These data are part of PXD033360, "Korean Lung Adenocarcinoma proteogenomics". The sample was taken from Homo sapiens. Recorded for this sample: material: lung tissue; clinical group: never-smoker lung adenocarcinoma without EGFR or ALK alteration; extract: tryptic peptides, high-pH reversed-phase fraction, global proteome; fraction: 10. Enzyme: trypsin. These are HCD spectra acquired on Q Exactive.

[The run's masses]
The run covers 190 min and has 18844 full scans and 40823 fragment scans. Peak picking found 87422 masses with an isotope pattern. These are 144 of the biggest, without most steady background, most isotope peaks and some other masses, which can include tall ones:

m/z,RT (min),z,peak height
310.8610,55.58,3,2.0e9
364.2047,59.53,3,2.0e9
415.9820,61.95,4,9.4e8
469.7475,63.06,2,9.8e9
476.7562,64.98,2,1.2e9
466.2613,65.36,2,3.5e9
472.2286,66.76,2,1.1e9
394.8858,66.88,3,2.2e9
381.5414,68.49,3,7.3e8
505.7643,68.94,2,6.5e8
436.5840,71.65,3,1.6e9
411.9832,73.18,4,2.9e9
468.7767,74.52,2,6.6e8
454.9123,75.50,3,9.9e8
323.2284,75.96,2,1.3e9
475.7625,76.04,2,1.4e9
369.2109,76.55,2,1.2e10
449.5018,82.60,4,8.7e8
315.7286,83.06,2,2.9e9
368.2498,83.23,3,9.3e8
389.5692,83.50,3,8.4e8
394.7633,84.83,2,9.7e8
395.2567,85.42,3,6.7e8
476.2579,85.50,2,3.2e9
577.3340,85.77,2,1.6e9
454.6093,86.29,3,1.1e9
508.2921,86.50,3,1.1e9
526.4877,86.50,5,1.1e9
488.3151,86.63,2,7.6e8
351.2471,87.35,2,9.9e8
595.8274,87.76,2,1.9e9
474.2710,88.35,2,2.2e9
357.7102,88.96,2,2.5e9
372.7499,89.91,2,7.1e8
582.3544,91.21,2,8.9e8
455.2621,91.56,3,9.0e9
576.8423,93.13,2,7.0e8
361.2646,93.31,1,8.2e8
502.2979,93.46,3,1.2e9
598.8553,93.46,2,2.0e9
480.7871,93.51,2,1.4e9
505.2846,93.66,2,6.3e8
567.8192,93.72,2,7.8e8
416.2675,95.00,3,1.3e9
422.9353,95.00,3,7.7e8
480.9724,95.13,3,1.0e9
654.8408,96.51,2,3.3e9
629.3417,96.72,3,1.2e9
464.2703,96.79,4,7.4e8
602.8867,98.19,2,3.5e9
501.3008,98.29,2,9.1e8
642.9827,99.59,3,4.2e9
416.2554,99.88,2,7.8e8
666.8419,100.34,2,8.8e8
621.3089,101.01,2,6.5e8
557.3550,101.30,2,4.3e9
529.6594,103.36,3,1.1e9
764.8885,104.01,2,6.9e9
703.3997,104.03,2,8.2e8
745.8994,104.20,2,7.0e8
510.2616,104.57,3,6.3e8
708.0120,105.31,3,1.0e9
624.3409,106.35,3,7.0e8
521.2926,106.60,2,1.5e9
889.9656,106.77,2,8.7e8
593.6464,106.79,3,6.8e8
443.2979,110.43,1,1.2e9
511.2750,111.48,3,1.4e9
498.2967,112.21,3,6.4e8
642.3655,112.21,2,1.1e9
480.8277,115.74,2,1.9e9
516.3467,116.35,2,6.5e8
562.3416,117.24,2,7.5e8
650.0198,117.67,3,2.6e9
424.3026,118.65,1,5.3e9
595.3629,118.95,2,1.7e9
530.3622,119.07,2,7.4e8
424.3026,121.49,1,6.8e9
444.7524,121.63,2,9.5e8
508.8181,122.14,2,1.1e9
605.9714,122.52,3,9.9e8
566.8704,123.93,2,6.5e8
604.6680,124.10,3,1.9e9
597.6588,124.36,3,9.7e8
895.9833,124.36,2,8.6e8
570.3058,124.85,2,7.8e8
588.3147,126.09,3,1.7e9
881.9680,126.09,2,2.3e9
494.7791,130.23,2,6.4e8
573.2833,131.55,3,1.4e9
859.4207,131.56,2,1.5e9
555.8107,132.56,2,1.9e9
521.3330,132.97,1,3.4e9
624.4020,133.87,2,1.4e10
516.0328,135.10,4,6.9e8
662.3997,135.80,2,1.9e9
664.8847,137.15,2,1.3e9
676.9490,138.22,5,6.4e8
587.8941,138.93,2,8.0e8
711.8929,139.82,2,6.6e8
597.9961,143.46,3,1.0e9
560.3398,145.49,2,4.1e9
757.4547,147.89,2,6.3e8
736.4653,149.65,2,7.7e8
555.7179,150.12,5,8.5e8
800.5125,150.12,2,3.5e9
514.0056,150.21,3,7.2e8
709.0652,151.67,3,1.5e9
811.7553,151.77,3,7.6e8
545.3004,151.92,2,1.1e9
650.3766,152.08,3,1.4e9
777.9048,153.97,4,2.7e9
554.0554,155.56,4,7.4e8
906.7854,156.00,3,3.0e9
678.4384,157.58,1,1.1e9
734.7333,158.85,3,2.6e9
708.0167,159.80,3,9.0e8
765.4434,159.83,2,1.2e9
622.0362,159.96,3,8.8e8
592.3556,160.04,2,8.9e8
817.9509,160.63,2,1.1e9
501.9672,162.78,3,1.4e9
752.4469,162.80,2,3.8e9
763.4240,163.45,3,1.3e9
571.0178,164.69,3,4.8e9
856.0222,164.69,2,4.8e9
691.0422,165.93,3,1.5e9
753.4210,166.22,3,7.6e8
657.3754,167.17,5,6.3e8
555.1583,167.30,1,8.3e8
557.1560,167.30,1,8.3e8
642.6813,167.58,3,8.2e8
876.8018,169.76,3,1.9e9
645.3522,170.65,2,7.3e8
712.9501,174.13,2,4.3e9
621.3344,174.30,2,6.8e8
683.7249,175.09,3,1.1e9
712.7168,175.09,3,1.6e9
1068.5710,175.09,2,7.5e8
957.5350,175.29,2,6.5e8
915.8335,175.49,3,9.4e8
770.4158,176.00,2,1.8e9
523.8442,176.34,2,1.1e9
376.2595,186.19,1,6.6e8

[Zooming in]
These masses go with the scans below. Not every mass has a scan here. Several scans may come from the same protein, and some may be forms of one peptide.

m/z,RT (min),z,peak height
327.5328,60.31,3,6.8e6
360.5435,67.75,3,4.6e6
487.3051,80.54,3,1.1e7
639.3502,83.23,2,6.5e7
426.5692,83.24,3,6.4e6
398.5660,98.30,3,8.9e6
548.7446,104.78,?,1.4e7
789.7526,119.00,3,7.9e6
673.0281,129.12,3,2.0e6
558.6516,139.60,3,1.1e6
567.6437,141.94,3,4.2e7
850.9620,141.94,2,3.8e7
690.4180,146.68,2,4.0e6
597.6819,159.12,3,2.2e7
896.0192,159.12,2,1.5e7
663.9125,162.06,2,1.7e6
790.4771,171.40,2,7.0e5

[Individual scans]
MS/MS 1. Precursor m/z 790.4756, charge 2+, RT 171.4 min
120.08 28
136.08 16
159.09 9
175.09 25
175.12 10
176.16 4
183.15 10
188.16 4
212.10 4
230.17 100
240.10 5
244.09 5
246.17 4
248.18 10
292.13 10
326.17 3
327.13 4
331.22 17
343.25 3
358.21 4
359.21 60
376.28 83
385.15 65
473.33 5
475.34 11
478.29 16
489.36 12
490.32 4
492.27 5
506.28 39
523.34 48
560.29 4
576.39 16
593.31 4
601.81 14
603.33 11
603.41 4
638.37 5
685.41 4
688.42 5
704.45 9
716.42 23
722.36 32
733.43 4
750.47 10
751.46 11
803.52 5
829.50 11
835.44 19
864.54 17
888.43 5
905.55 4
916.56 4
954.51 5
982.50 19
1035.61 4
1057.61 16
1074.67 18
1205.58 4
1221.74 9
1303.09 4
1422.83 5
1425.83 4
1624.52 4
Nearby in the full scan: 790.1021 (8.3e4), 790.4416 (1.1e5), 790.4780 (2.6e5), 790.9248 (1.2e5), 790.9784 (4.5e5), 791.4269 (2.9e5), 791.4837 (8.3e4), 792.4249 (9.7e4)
Likeliest peptide: (+229.16)-Q(+0.98)FPILLDFK(+229.16) [99%]
Protein: Heparin cofactor 2 (SERPIND1, P05546)
Annotated peaks:
120.08 28 imm. F
136.08 16 unassigned
159.09 9 unassigned
175.09 25 unassigned
175.12 10 unassigned
176.16 4 unassigned
183.15 10 unassigned
188.16 4 unassigned
212.10 4 unassigned
230.17 100 tag ion
240.10 5 unassigned
244.09 5 unassigned
246.17 4 unassigned
248.18 10 unassigned
292.13 10 unassigned
326.17 3 unassigned
327.13 4 unassigned
331.22 17 a(1)
343.25 3 unassigned
358.21 4 internal-FPI
359.21 60 b(1)
376.28 83 y(1)
385.15 65 unassigned
473.33 5 unassigned
475.34 11 unassigned
478.29 16 a(2)
489.36 12 unassigned
490.32 4 unassigned
492.27 5 unassigned
506.28 39 b(2)
523.34 48 y(2)
560.29 4 unassigned
576.39 16 unassigned
593.31 4 unassigned
601.81 14 unassigned
603.33 11 b(3)
603.41 4 unassigned
638.37 5 y(3)
685.41 4 unassigned
688.42 5 a(4)
704.45 9 unassigned
716.42 23 b(4)
722.36 32 unassigned
733.43 4 unassigned
750.47 10 unassigned
751.46 11 y(4)
803.52 5 unassigned
829.50 11 b(5)
835.44 19 unassigned
864.54 17 y(5)
888.43 5 unassigned
905.55 4 unassigned
916.56 4 unassigned
954.51 5 unassigned
982.50 19 unassigned
1035.61 4 unassigned
1057.61 16 b(7)
1074.67 18 y(7)
1205.58 4 unassigned
1221.74 9 y(8)
1303.09 4 unassigned
1422.83 5 unassigned
1425.83 4 unassigned
1624.52 4 unassigned

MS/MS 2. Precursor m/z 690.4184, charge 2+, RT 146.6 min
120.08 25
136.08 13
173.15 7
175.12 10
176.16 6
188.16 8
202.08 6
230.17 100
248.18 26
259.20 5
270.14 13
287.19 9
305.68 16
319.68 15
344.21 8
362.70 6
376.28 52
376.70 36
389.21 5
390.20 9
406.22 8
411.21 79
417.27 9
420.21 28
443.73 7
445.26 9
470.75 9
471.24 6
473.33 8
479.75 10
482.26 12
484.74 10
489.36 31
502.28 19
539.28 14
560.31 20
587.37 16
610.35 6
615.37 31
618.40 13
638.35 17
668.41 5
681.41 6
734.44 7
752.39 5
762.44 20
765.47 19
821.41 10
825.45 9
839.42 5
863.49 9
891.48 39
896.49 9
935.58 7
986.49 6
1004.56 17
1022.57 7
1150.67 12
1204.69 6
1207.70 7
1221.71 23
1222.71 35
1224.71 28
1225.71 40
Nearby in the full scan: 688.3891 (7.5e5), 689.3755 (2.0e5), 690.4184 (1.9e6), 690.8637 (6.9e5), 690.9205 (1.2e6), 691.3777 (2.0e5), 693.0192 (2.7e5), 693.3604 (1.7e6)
Likeliest peptide: (+229.16)-GGTGLFELK(+229.16) [99%]
Protein: DNA-directed RNA polymerase I subunit RPA1 (POLR1A, O95602)
Annotated peaks:
120.08 25 imm. F
136.08 13 unassigned
173.15 7 unassigned
175.12 10 unassigned
176.16 6 unassigned
188.16 8 unassigned
202.08 6 unassigned
230.17 100 tag ion
248.18 26 unassigned
259.20 5 a(1)
270.14 13 unassigned
287.19 9 b(1)
305.68 16 unassigned
319.68 15 unassigned
344.21 8 b(2)
362.70 6 unassigned
376.28 52 y(1)
376.70 36 unassigned
389.21 5 unassigned
390.20 9 internal-LFE
406.22 8 unassigned
411.21 79 unassigned
417.27 9 a(3)
420.21 28 unassigned
443.73 7 unassigned
445.26 9 b(3)
470.75 9 unassigned
471.24 6 unassigned
473.33 8 unassigned
479.75 10 unassigned
482.26 12 unassigned
484.74 10 unassigned
489.36 31 y(2)
502.28 19 b(4)
539.28 14 unassigned
560.31 20 unassigned
587.37 16 a(5)
610.35 6 unassigned
615.37 31 b(5)
618.40 13 y(3)
638.35 17 unassigned
668.41 5 unassigned
681.41 6 prec-18(2+)
734.44 7 a(6)
752.39 5 unassigned
762.44 20 b(6)
765.47 19 y(4)
821.41 10 unassigned
825.45 9 unassigned
839.42 5 unassigned
863.49 9 a(7)
891.48 39 b(7)
896.49 9 unassigned
935.58 7 y(6)
986.49 6 unassigned
1004.56 17 b(8)
1022.57 7 unassigned
1150.67 12 unassigned
1204.69 6 unassigned
1207.70 7 unassigned
1221.71 23 unassigned
1222.71 35 unassigned
1224.71 28 unassigned
1225.71 40 unassigned

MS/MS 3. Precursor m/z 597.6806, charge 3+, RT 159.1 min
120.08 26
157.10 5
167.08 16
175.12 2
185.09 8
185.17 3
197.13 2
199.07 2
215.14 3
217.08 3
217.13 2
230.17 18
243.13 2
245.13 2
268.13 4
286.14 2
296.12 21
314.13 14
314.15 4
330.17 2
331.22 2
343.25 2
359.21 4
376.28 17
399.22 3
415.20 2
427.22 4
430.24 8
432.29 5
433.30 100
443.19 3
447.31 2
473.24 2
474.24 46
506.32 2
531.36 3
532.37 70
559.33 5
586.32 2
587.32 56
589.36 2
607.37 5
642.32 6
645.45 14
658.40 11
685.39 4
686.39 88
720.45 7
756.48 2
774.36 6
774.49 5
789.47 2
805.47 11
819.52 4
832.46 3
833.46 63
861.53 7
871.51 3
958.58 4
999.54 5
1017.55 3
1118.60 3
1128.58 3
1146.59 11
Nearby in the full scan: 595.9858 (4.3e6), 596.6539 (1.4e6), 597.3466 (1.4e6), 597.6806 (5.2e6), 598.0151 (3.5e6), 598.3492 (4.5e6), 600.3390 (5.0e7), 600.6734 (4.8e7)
Likeliest peptide: (+229.16)-EDLVFPSEIVGK(+229.16) [99%]
Protein: Small ribosomal subunit protein eS7 (RPS7, P62081)
Annotated peaks:
120.08 26 imm. F
157.10 5 internal-VG
167.08 16 internal-PS-18
175.12 2 unassigned
185.09 8 internal-PS
185.17 3 unassigned
197.13 2 unassigned
199.07 2 internal-SE-18
215.14 3 internal-EI-28
217.08 3 internal-SE
217.13 2 internal-FP-28
230.17 18 tag ion
243.13 2 internal-EI
245.13 2 internal-FP
268.13 4 unassigned
286.14 2 unassigned
296.12 21 internal-PSE-18
314.13 14 internal-PSE
314.15 4 unassigned
330.17 2 internal-SEI
331.22 2 a(1)
343.25 2 unassigned
359.21 4 b(1)
376.28 17 y(1)
399.22 3 internal-EIVG
415.20 2 unassigned
427.22 4 internal-PSEI
430.24 8 unassigned
432.29 5 unassigned
433.30 100 y(2)
443.19 3 unassigned
447.31 2 unassigned
473.24 2 unassigned
474.24 46 b(2)
506.32 2 unassigned
531.36 3 unassigned
532.37 70 y(3)
559.33 5 a(3)
586.32 2 unassigned
587.32 56 b(3)
589.36 2 unassigned
607.37 5 unassigned
642.32 6 unassigned
645.45 14 y(4)
658.40 11 a(4)
685.39 4 unassigned
686.39 88 b(4)
720.45 7 unassigned
756.48 2 y(5)-18
774.36 6 unassigned
774.49 5 y(5)
789.47 2 unassigned
805.47 11 a(5)
819.52 4 unassigned
832.46 3 unassigned
833.46 63 b(5)
861.53 7 y(6)
871.51 3 unassigned
958.58 4 y(7)
999.54 5 b(7)-18
1017.55 3 b(7)
1118.60 3 a(8)
1128.58 3 b(8)-18
1146.59 11 b(8)

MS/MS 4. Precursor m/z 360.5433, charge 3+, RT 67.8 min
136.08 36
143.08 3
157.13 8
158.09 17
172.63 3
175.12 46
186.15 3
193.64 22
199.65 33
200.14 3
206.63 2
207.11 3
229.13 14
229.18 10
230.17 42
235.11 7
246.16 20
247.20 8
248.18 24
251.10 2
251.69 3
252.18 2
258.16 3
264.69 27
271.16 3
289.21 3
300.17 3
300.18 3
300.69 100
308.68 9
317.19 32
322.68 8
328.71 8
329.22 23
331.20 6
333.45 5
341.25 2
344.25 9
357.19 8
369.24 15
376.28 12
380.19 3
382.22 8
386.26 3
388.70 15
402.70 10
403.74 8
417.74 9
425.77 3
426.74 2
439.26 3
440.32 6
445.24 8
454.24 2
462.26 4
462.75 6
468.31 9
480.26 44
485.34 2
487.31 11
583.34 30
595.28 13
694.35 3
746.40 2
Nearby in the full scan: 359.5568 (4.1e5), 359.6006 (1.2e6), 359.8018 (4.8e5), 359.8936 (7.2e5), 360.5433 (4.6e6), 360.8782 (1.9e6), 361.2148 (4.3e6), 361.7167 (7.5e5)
Likeliest peptide: (+229.16)-RVDYAAR [99%]
Protein: DNA-directed RNA polymerase I subunit RPA1 (POLR1A, O95602)
Annotated peaks:
136.08 36 imm. Y
143.08 3 internal-AA
157.13 8 unassigned
158.09 17 y(1)-17
172.63 3 unassigned
175.12 46 y(1)
186.15 3 unassigned
193.64 22 b(1)(2+)
199.65 33 unassigned
200.14 3 unassigned
206.63 2 unassigned
207.11 3 internal-YA-28
229.13 14 y(2)-17
229.18 10 unassigned
230.17 42 tag ion
235.11 7 internal-YA
246.16 20 y(2)
247.20 8 unassigned
248.18 24 unassigned
251.10 2 unassigned
251.69 3 unassigned
252.18 2 unassigned
258.16 3 unassigned
264.69 27 unassigned
271.16 3 unassigned
289.21 3 unassigned
300.17 3 y(3)-17
300.18 3 unassigned
300.69 100 b(3)(2+)
308.68 9 unassigned
317.19 32 y(3)
322.68 8 unassigned
328.71 8 unassigned
329.22 23 unassigned
331.20 6 unassigned
333.45 5 unassigned
341.25 2 unassigned
344.25 9 unassigned
357.19 8 unassigned
369.24 15 unassigned
376.28 12 unassigned
380.19 3 unassigned
382.22 8 b(4)(2+)
386.26 3 unassigned
388.70 15 unassigned
402.70 10 unassigned
403.74 8 unassigned
417.74 9 b(5)(2+)
425.77 3 unassigned
426.74 2 unassigned
439.26 3 unassigned
440.32 6 unassigned
445.24 8 unassigned
454.24 2 unassigned
462.26 4 unassigned
462.75 6 unassigned
468.31 9 b(2)-17
480.26 44 y(4)
485.34 2 b(2)
487.31 11 unassigned
583.34 30 b(3)-17
595.28 13 y(5)
694.35 3 y(6)
746.40 2 b(4)-17

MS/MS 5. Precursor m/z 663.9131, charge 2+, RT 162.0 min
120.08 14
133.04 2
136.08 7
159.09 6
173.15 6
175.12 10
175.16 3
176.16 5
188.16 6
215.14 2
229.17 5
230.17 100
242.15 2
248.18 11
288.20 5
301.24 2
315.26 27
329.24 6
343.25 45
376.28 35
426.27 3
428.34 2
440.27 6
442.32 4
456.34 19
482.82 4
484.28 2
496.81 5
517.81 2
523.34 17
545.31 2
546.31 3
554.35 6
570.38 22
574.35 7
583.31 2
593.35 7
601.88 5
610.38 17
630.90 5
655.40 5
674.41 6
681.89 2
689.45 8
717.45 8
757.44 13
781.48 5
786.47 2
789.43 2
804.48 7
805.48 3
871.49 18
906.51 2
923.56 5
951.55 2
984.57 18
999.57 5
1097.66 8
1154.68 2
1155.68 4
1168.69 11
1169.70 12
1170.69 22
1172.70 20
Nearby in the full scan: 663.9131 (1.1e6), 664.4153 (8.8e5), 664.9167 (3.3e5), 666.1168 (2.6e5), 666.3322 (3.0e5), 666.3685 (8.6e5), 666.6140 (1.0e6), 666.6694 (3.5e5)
Likeliest peptide: (+229.16)-LLNFSFK(+229.16) [99%]
Protein: Ubiquitin-conjugating enzyme E2 Q1 (UBE2Q1, Q7Z7E8) (or a close relative)
Annotated peaks:
120.08 14 imm. F
133.04 2 unassigned
136.08 7 unassigned
159.09 6 unassigned
173.15 6 unassigned
175.12 10 unassigned
175.16 3 unassigned
176.16 5 unassigned
188.16 6 unassigned
215.14 2 unassigned
229.17 5 unassigned
230.17 100 tag ion
242.15 2 unassigned
248.18 11 unassigned
288.20 5 unassigned
301.24 2 unassigned
315.26 27 a(1)
329.24 6 unassigned
343.25 45 b(1)
376.28 35 y(1)
426.27 3 unassigned
428.34 2 a(2)
440.27 6 unassigned
442.32 4 unassigned
456.34 19 b(2)
482.82 4 unassigned
484.28 2 y(6)-17(2+)
496.81 5 unassigned
517.81 2 unassigned
523.34 17 y(2)
545.31 2 unassigned
546.31 3 unassigned
554.35 6 unassigned
570.38 22 b(3)
574.35 7 unassigned
583.31 2 unassigned
593.35 7 y(3)-17
601.88 5 unassigned
610.38 17 y(3)
630.90 5 unassigned
655.40 5 prec-17(2+)
674.41 6 unassigned
681.89 2 unassigned
689.45 8 a(4)
717.45 8 b(4)
757.44 13 y(4)
781.48 5 unassigned
786.47 2 b(5)-18
789.43 2 unassigned
804.48 7 b(5)
805.48 3 unassigned
871.49 18 y(5)
906.51 2 unassigned
923.56 5 a(6)
951.55 2 b(6)
984.57 18 y(6)
999.57 5 unassigned
1097.66 8 unassigned
1154.68 2 unassigned
1155.68 4 unassigned
1168.69 11 unassigned
1169.70 12 unassigned
1170.69 22 unassigned
1172.70 20 unassigned

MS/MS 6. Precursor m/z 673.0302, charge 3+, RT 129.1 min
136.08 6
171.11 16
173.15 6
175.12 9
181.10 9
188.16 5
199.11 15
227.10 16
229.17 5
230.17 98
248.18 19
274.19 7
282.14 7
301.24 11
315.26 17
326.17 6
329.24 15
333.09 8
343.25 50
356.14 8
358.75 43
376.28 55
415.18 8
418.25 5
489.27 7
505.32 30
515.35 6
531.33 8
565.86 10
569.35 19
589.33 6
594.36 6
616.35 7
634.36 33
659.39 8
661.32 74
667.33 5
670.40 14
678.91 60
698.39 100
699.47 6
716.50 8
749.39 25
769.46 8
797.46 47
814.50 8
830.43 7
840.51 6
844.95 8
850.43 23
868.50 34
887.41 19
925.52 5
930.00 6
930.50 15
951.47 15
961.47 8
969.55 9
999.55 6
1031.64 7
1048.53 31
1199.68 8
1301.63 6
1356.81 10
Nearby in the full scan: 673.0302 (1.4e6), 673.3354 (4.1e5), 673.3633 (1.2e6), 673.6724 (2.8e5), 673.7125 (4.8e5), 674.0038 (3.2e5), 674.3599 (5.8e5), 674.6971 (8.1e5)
Likeliest peptide: (+229.16)-LPEEVATPTTDEEK(+229.16) [99%]
Protein: DNA-directed RNA polymerase I subunit RPA1 (POLR1A, O95602)
Annotated peaks:
136.08 6 unassigned
171.11 16 internal-VA
173.15 6 unassigned
175.12 9 unassigned
181.10 9 internal-TP-18
188.16 5 unassigned
199.11 15 internal-TP
227.10 16 internal-PE
229.17 5 unassigned
230.17 98 tag ion
248.18 19 unassigned
274.19 7 unassigned
282.14 7 unassigned
301.24 11 unassigned
315.26 17 a(1)
326.17 6 unassigned
329.24 15 unassigned
333.09 8 unassigned
343.25 50 b(1)
356.14 8 internal-PEE
358.75 43 unassigned
376.28 55 y(1)
415.18 8 internal-PTTD
418.25 5 unassigned
489.27 7 unassigned
505.32 30 y(2)
515.35 6 unassigned
531.33 8 unassigned
565.86 10 unassigned
569.35 19 b(3)
589.33 6 unassigned
594.36 6 unassigned
616.35 7 y(3)-18
634.36 33 y(3)
659.39 8 unassigned
661.32 74 unassigned
667.33 5 unassigned
670.40 14 a(4)
678.91 60 unassigned
698.39 100 b(4)
699.47 6 unassigned
716.50 8 unassigned
749.39 25 y(4)
769.46 8 a(5)
797.46 47 b(5)
814.50 8 unassigned
830.43 7 unassigned
840.51 6 a(6)
844.95 8 unassigned
850.43 23 y(5)
868.50 34 b(6)
887.41 19 unassigned
925.52 5 unassigned
930.00 6 unassigned
930.50 15 unassigned
951.47 15 unassigned
961.47 8 unassigned
969.55 9 b(7)
999.55 6 unassigned
1031.64 7 unassigned
1048.53 31 y(7)
1199.68 8 unassigned
1301.63 6 unassigned
1356.81 10 unassigned
Another precursor seems to contribute: (+229.16)-VC(+57.02)GDPEVTVDALRK(+229.16) (3+), giving b(2) = 489.27, b(4) = 661.32, y(4) = 716.50, b(6) = 887.41, y(7) = 1031.64, b(10) = 1301.63, y(10) = 1356.81

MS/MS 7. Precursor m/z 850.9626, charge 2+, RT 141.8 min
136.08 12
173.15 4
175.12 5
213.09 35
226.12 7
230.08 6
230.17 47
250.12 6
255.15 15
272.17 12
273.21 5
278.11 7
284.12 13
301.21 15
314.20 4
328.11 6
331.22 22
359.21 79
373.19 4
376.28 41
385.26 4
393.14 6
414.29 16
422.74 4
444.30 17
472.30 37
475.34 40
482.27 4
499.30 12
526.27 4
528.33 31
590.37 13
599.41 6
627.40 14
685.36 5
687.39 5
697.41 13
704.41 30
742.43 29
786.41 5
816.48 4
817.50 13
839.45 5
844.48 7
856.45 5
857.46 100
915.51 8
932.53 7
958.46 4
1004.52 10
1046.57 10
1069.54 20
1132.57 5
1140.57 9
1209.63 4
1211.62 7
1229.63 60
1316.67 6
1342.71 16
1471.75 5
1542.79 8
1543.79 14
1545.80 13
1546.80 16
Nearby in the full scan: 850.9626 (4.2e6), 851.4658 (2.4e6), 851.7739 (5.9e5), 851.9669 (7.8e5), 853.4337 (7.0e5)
Likeliest peptide: (+229.16)-ELPQFATGENLPR [99%]
Protein: Apoptosis inhibitor 5 (API5, Q9BZZ5)
Annotated peaks:
136.08 12 unassigned
173.15 4 unassigned
175.12 5 y(1)
213.09 35 unassigned
226.12 7 internal-PQ
230.08 6 unassigned
230.17 47 tag ion
250.12 6 unassigned
255.15 15 y(2)-17
272.17 12 y(2)
273.21 5 unassigned
278.11 7 unassigned
284.12 13 unassigned
301.21 15 unassigned
314.20 4 unassigned
328.11 6 unassigned
331.22 22 a(1)
359.21 79 b(1)
373.19 4 internal-PQF
376.28 41 unassigned
385.26 4 y(3)
393.14 6 unassigned
414.29 16 unassigned
422.74 4 unassigned
444.30 17 a(2)
472.30 37 b(2)
475.34 40 unassigned
482.27 4 y(4)-17
499.30 12 y(4)
526.27 4 unassigned
528.33 31 unassigned
590.37 13 unassigned
599.41 6 unassigned
627.40 14 unassigned
685.36 5 y(6)
687.39 5 unassigned
697.41 13 b(4)
704.41 30 unassigned
742.43 29 unassigned
786.41 5 y(7)
816.48 4 a(5)
817.50 13 unassigned
839.45 5 unassigned
844.48 7 b(5)
856.45 5 unassigned
857.46 100 unassigned
915.51 8 b(6)
932.53 7 unassigned
958.46 4 unassigned
1004.52 10 y(9)
1046.57 10 unassigned
1069.54 20 unassigned
1132.57 5 y(10)
1140.57 9 unassigned
1209.63 4 unassigned
1211.62 7 y(11)-18
1229.63 60 y(11)
1316.67 6 b(10)
1342.71 16 y(12)
1471.75 5 unassigned
1542.79 8 unassigned
1543.79 14 unassigned
1545.80 13 unassigned
1546.80 16 unassigned

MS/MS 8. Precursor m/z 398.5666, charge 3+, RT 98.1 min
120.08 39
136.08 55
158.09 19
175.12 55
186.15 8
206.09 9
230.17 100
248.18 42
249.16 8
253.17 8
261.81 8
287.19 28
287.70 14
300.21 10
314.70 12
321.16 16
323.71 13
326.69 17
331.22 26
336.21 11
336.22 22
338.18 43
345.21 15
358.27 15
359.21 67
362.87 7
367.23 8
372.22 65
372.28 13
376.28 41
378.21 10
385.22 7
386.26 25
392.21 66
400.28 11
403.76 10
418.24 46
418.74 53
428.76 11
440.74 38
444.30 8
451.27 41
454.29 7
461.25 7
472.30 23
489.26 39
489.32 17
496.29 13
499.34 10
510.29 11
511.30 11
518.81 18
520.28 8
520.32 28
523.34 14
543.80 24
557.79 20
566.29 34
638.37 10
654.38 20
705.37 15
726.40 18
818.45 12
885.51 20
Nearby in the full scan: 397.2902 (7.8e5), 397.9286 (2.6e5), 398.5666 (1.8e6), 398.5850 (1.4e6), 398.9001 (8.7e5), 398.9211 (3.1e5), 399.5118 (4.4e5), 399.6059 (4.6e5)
Likeliest peptide: (+229.16)-ELRDIYR [50%]; else (+229.16)-ELRDLYR [50%]
Protein: Ubiquitin-conjugating enzyme E2 Q1 (UBE2Q1, Q7Z7E8) (or a close relative)
Annotated peaks for the first candidate:
120.08 39 unassigned
136.08 55 imm. Y
158.09 19 y(1)-17
175.12 55 y(1)
186.15 8 unassigned
206.09 9 unassigned
230.17 100 tag ion
248.18 42 unassigned
249.16 8 unassigned
253.17 8 unassigned
261.81 8 unassigned
287.19 28 unassigned
287.70 14 unassigned
300.21 10 unassigned
314.70 12 b(3)(2+)
321.16 16 y(2)-17
323.71 13 unassigned
326.69 17 unassigned
331.22 26 a(1)
336.21 11 unassigned
336.22 22 unassigned
338.18 43 y(2)
345.21 15 unassigned
358.27 15 unassigned
359.21 67 b(1)
362.87 7 unassigned
367.23 8 unassigned
372.22 65 b(4)(2+)
372.28 13 unassigned
376.28 41 unassigned
378.21 10 unassigned
385.22 7 internal-LRD
386.26 25 unassigned
392.21 66 unassigned
400.28 11 unassigned
403.76 10 unassigned
418.24 46 y(6)(2+)
418.74 53 unassigned
428.76 11 b(5)(2+)
440.74 38 unassigned
444.30 8 a(2)
451.27 41 y(3)
454.29 7 b(2)-18
461.25 7 unassigned
472.30 23 b(2)
489.26 39 unassigned
489.32 17 unassigned
496.29 13 unassigned
499.34 10 unassigned
510.29 11 b(6)(2+)
511.30 11 unassigned
518.81 18 unassigned
520.28 8 unassigned
520.32 28 unassigned
523.34 14 unassigned
543.80 24 unassigned
557.79 20 unassigned
566.29 34 y(4)
638.37 10 unassigned
654.38 20 unassigned
705.37 15 y(5)-17
726.40 18 b(4)-17
818.45 12 y(6)-17
885.51 20 unassigned

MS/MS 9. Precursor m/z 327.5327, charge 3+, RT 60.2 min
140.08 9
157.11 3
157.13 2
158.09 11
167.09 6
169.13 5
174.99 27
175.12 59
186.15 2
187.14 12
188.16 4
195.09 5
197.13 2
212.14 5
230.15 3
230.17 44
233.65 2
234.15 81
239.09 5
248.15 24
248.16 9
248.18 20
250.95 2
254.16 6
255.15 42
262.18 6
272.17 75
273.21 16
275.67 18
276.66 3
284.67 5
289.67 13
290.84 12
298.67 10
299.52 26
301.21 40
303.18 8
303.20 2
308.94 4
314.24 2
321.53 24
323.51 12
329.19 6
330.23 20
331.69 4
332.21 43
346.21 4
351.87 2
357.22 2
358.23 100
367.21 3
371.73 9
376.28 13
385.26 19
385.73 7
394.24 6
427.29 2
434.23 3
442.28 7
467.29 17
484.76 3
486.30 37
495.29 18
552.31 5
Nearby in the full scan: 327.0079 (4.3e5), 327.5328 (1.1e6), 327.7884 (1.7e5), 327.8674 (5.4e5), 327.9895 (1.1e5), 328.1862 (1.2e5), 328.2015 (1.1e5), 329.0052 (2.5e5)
Likeliest peptide: (+229.16)-AGHTIPR [80%]; else (+229.16)-AGHTLPR [20%]
Protein: Long-chain fatty acid transport protein 1 (SLC27A1, Q6PCB7) (or a close relative)
Annotated peaks for the first candidate:
140.08 9 unassigned
157.11 3 y(1)-18
157.13 2 unassigned
158.09 11 y(1)-17
167.09 6 internal-GH-28
169.13 5 unassigned
174.99 27 unassigned
175.12 59 y(1)
186.15 2 unassigned
187.14 12 unassigned
188.16 4 unassigned
195.09 5 internal-GH
197.13 2 unassigned
212.14 5 unassigned
230.15 3 unassigned
230.17 44 tag ion
233.65 2 unassigned
234.15 81 unassigned
239.09 5 unassigned
248.15 24 b(3)(2+)
248.16 9 unassigned
248.18 20 unassigned
250.95 2 unassigned
254.16 6 y(2)-18
255.15 42 y(2)-17
262.18 6 unassigned
272.17 75 y(2)
273.21 16 a(1)
275.67 18 unassigned
276.66 3 unassigned
284.67 5 unassigned
289.67 13 b(4)-18(2+)
290.84 12 unassigned
298.67 10 b(4)(2+)
299.52 26 unassigned
301.21 40 b(1)
303.18 8 y(5)-18(2+)
303.20 2 unassigned
308.94 4 unassigned
314.24 2 unassigned
321.53 24 prec-18(3+)
323.51 12 unassigned
329.19 6 unassigned
330.23 20 a(2)
331.69 4 y(6)-18(2+)
332.21 43 unassigned
346.21 4 b(5)-18(2+)
351.87 2 unassigned
357.22 2 unassigned
358.23 100 b(2)
367.21 3 unassigned
371.73 9 unassigned
376.28 13 unassigned
385.26 19 y(3)
385.73 7 unassigned
394.24 6 unassigned
427.29 2 unassigned
434.23 3 unassigned
442.28 7 unassigned
467.29 17 a(3)
484.76 3 unassigned
486.30 37 y(4)
495.29 18 b(3)
552.31 5 unassigned

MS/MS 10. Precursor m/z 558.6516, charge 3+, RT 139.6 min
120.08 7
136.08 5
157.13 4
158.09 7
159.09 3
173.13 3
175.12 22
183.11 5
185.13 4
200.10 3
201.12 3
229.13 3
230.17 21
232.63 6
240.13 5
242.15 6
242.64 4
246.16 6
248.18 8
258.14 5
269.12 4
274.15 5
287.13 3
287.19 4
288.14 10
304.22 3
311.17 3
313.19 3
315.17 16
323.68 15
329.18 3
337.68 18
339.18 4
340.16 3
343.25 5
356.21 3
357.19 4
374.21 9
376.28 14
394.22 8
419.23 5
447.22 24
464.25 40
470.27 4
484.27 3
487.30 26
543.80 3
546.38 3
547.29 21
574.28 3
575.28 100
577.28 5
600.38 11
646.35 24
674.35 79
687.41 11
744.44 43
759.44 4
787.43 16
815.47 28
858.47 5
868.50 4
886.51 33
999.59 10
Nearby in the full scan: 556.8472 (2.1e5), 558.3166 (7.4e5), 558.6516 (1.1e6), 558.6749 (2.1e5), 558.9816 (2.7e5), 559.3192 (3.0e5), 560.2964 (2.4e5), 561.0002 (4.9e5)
Likeliest peptide: (+229.16)-GC(+57.02)QVLAAGSILQAR as its M+1 isotope [99%]
Protein: Serine/threonine-protein kinase MRCK gamma (CDC42BPG, Q6DT37)
Annotated peaks:
120.08 7 unassigned
136.08 5 unassigned
157.13 4 internal-LA-28
158.09 7 y(1)-17
159.09 3 unassigned
173.13 3 internal-SI-28
175.12 22 y(1)
183.11 5 internal-SI-18
185.13 4 internal-LA
200.10 3 internal-QA
201.12 3 internal-SI
229.13 3 y(2)-17
230.17 21 tag ion
232.63 6 unassigned
240.13 5 internal-GSI-18
242.15 6 internal-LQ
242.64 4 unassigned
246.16 6 y(2)
248.18 8 unassigned
258.14 5 internal-GSI
269.12 4 unassigned
274.15 5 unassigned
287.13 3 internal-AAGS
287.19 4 b(1)
288.14 10 unassigned
304.22 3 unassigned
311.17 3 unassigned
313.19 3 internal-LQA
315.17 16 unassigned
323.68 15 unassigned
329.18 3 internal-AGSI
337.68 18 unassigned
339.18 4 unassigned
340.16 3 unassigned
343.25 5 unassigned
356.21 3 unassigned
357.19 4 y(3)-17
374.21 9 y(3)
376.28 14 unassigned
394.22 8 unassigned
419.23 5 a(2)
447.22 24 b(2)
464.25 40 unassigned
470.27 4 y(4)-17
484.27 3 unassigned
487.30 26 y(4)
543.80 3 unassigned
546.38 3 unassigned
547.29 21 a(3)
574.28 3 unassigned
575.28 100 b(3)
577.28 5 unassigned
600.38 11 y(5)
646.35 24 a(4)
674.35 79 b(4)
687.41 11 y(6)
744.44 43 y(7)
759.44 4 a(5)
787.43 16 b(5)
815.47 28 y(8)
858.47 5 b(6)
868.50 4 y(9)-18
886.51 33 y(9)
999.59 10 y(10)

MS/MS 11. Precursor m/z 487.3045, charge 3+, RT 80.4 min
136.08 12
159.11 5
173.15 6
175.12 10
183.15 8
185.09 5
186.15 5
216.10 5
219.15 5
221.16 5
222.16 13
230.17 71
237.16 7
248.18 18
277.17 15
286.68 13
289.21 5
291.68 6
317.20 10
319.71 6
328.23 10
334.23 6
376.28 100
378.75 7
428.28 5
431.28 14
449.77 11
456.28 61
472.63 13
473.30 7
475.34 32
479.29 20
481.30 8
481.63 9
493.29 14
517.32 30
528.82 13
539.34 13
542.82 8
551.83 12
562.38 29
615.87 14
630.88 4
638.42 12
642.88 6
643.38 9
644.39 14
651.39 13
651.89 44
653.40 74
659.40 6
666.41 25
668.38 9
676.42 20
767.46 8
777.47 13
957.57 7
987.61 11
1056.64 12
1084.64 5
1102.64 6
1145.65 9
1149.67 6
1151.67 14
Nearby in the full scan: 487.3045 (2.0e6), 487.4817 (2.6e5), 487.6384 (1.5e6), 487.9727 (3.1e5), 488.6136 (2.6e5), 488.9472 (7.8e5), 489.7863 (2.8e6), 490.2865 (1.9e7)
Likeliest peptide: (+229.16)-SRPLTNSVK(+229.16) [99%]
Protein: Tetratricopeptide repeat protein 19, mitochondrial (TTC19, Q6DKK2)
Annotated peaks:
136.08 12 unassigned
159.11 5 unassigned
173.15 6 unassigned
175.12 10 unassigned
183.15 8 unassigned
185.09 5 unassigned
186.15 5 unassigned
216.10 5 internal-TN
219.15 5 unassigned
221.16 5 unassigned
222.16 13 unassigned
230.17 71 tag ion
237.16 7 b(2)(2+)
248.18 18 unassigned
277.17 15 b(3)-17(2+)
286.68 13 unassigned
289.21 5 a(1)
291.68 6 unassigned
317.20 10 b(1)
319.71 6 unassigned
328.23 10 unassigned
334.23 6 unassigned
376.28 100 y(1)
378.75 7 unassigned
428.28 5 unassigned
431.28 14 unassigned
449.77 11 b(6)(2+)
456.28 61 b(2)-17
472.63 13 unassigned
473.30 7 b(2)
475.34 32 y(2)
479.29 20 unassigned
481.30 8 prec-18(3+)
481.63 9 prec-17(3+)
493.29 14 b(7)(2+)
517.32 30 unassigned
528.82 13 unassigned
539.34 13 unassigned
542.82 8 b(8)(2+)
551.83 12 unassigned
562.38 29 y(3)
615.87 14 unassigned
630.88 4 unassigned
638.42 12 unassigned
642.88 6 unassigned
643.38 9 unassigned
644.39 14 unassigned
651.39 13 unassigned
651.89 44 unassigned
653.40 74 unassigned
659.40 6 y(4)-17
666.41 25 b(4)-17
668.38 9 unassigned
676.42 20 y(4)
767.46 8 b(5)-17
777.47 13 y(5)
957.57 7 unassigned
987.61 11 y(7)
1056.64 12 a(8)
1084.64 5 b(8)
1102.64 6 unassigned
1145.65 9 unassigned
1149.67 6 unassigned
1151.67 14 unassigned

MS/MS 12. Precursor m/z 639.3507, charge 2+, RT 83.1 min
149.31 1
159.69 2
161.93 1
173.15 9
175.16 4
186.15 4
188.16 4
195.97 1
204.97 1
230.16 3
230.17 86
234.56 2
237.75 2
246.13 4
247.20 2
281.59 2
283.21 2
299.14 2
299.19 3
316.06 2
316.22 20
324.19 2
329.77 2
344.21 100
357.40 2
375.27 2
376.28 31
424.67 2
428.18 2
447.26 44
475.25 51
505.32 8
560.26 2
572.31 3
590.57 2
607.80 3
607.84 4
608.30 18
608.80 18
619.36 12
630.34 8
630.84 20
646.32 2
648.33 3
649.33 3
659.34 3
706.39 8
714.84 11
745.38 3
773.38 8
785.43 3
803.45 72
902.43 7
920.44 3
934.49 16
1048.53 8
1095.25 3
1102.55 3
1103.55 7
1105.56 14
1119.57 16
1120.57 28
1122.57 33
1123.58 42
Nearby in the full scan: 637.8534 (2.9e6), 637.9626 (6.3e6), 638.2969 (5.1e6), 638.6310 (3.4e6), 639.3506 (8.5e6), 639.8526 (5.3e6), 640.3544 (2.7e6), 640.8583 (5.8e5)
Likeliest peptide: (+229.16)-NMPSNEK(+229.16) [99%]
Protein: Protein ERGIC-53 (LMAN1, P49257)
Annotated peaks:
149.31 1 unassigned
159.69 2 unassigned
161.93 1 unassigned
173.15 9 unassigned
175.16 4 unassigned
186.15 4 unassigned
188.16 4 unassigned
195.97 1 unassigned
204.97 1 unassigned
230.16 3 unassigned
230.17 86 tag ion
234.56 2 unassigned
237.75 2 unassigned
246.13 4 unassigned
247.20 2 unassigned
281.59 2 unassigned
283.21 2 unassigned
299.14 2 internal-PSN
299.19 3 unassigned
316.06 2 unassigned
316.22 20 a(1)
324.19 2 unassigned
329.77 2 unassigned
344.21 100 b(1)
357.40 2 unassigned
375.27 2 unassigned
376.28 31 y(1)
424.67 2 unassigned
428.18 2 internal-PSNE
447.26 44 a(2)
475.25 51 b(2)
505.32 8 y(2)
560.26 2 unassigned
572.31 3 b(3)
590.57 2 unassigned
607.80 3 unassigned
607.84 4 unassigned
608.30 18 unassigned
608.80 18 unassigned
619.36 12 y(3)
630.34 8 prec-18(2+)
630.84 20 prec-17(2+)
646.32 2 unassigned
648.33 3 unassigned
649.33 3 unassigned
659.34 3 b(4)
706.39 8 y(4)
714.84 11 unassigned
745.38 3 a(5)
773.38 8 b(5)
785.43 3 y(5)-18
803.45 72 y(5)
902.43 7 b(6)
920.44 3 unassigned
934.49 16 y(6)
1048.53 8 unassigned
1095.25 3 unassigned
1102.55 3 unassigned
1103.55 7 unassigned
1105.56 14 unassigned
1119.57 16 unassigned
1120.57 28 unassigned
1122.57 33 unassigned
1123.58 42 unassigned

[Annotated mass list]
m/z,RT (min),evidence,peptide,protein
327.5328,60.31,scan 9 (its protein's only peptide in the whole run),(+229.16)-AGHTIPR (I or L uncertain),SLC27A1 (or a close relative) (rests on one peptide)
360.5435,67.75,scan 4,(+229.16)-RVDYAAR,POLR1A
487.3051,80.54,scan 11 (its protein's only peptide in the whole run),(+229.16)-SRPLTNSVK(+229.16),TTC19 (rests on one peptide)
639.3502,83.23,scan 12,(+229.16)-NMPSNEK(+229.16),LMAN1
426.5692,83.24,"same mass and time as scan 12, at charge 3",(+229.16)-NMPSNEK(+229.16),LMAN1
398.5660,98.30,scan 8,(+229.16)-ELRDIYR (I or L uncertain),UBE2Q1 (or a close relative)
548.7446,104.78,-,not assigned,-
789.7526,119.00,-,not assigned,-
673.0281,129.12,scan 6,(+229.16)-LPEEVATPTTDEEK(+229.16),POLR1A
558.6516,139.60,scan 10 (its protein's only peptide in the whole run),(+229.16)-GC(+57.02)QVLAAGSILQAR as its M+1 isotope,CDC42BPG (rests on one peptide)
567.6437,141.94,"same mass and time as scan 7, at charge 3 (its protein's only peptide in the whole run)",(+229.16)-ELPQFATGENLPR,API5 (rests on one peptide)
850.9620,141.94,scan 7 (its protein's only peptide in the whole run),(+229.16)-ELPQFATGENLPR,API5 (rests on one peptide)
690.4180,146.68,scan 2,(+229.16)-GGTGLFELK(+229.16),POLR1A
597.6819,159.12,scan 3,(+229.16)-EDLVFPSEIVGK(+229.16),RPS7
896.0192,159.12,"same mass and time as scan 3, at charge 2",(+229.16)-EDLVFPSEIVGK(+229.16),RPS7
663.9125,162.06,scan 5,(+229.16)-LLNFSFK(+229.16),UBE2Q1 (or a close relative)
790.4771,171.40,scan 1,(+229.16)-Q(+0.98)FPILLDFK(+229.16),SERPIND1

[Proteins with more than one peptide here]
- Scans 2, 4 and 6: 3 peptides of DNA-directed RNA polymerase I subunit RPA1 (POLR1A, O95602). These scans cover residues 351-364, 436-442 and 1708-1716 of its 1720 residues.
- Scans 5 and 8: 2 peptides of Ubiquitin-conjugating enzyme E2 Q1 (UBE2Q1, Q7Z7E8). These scans cover residues 259-265 and 316-322 of its 422 residues. Each could also come from a close relative.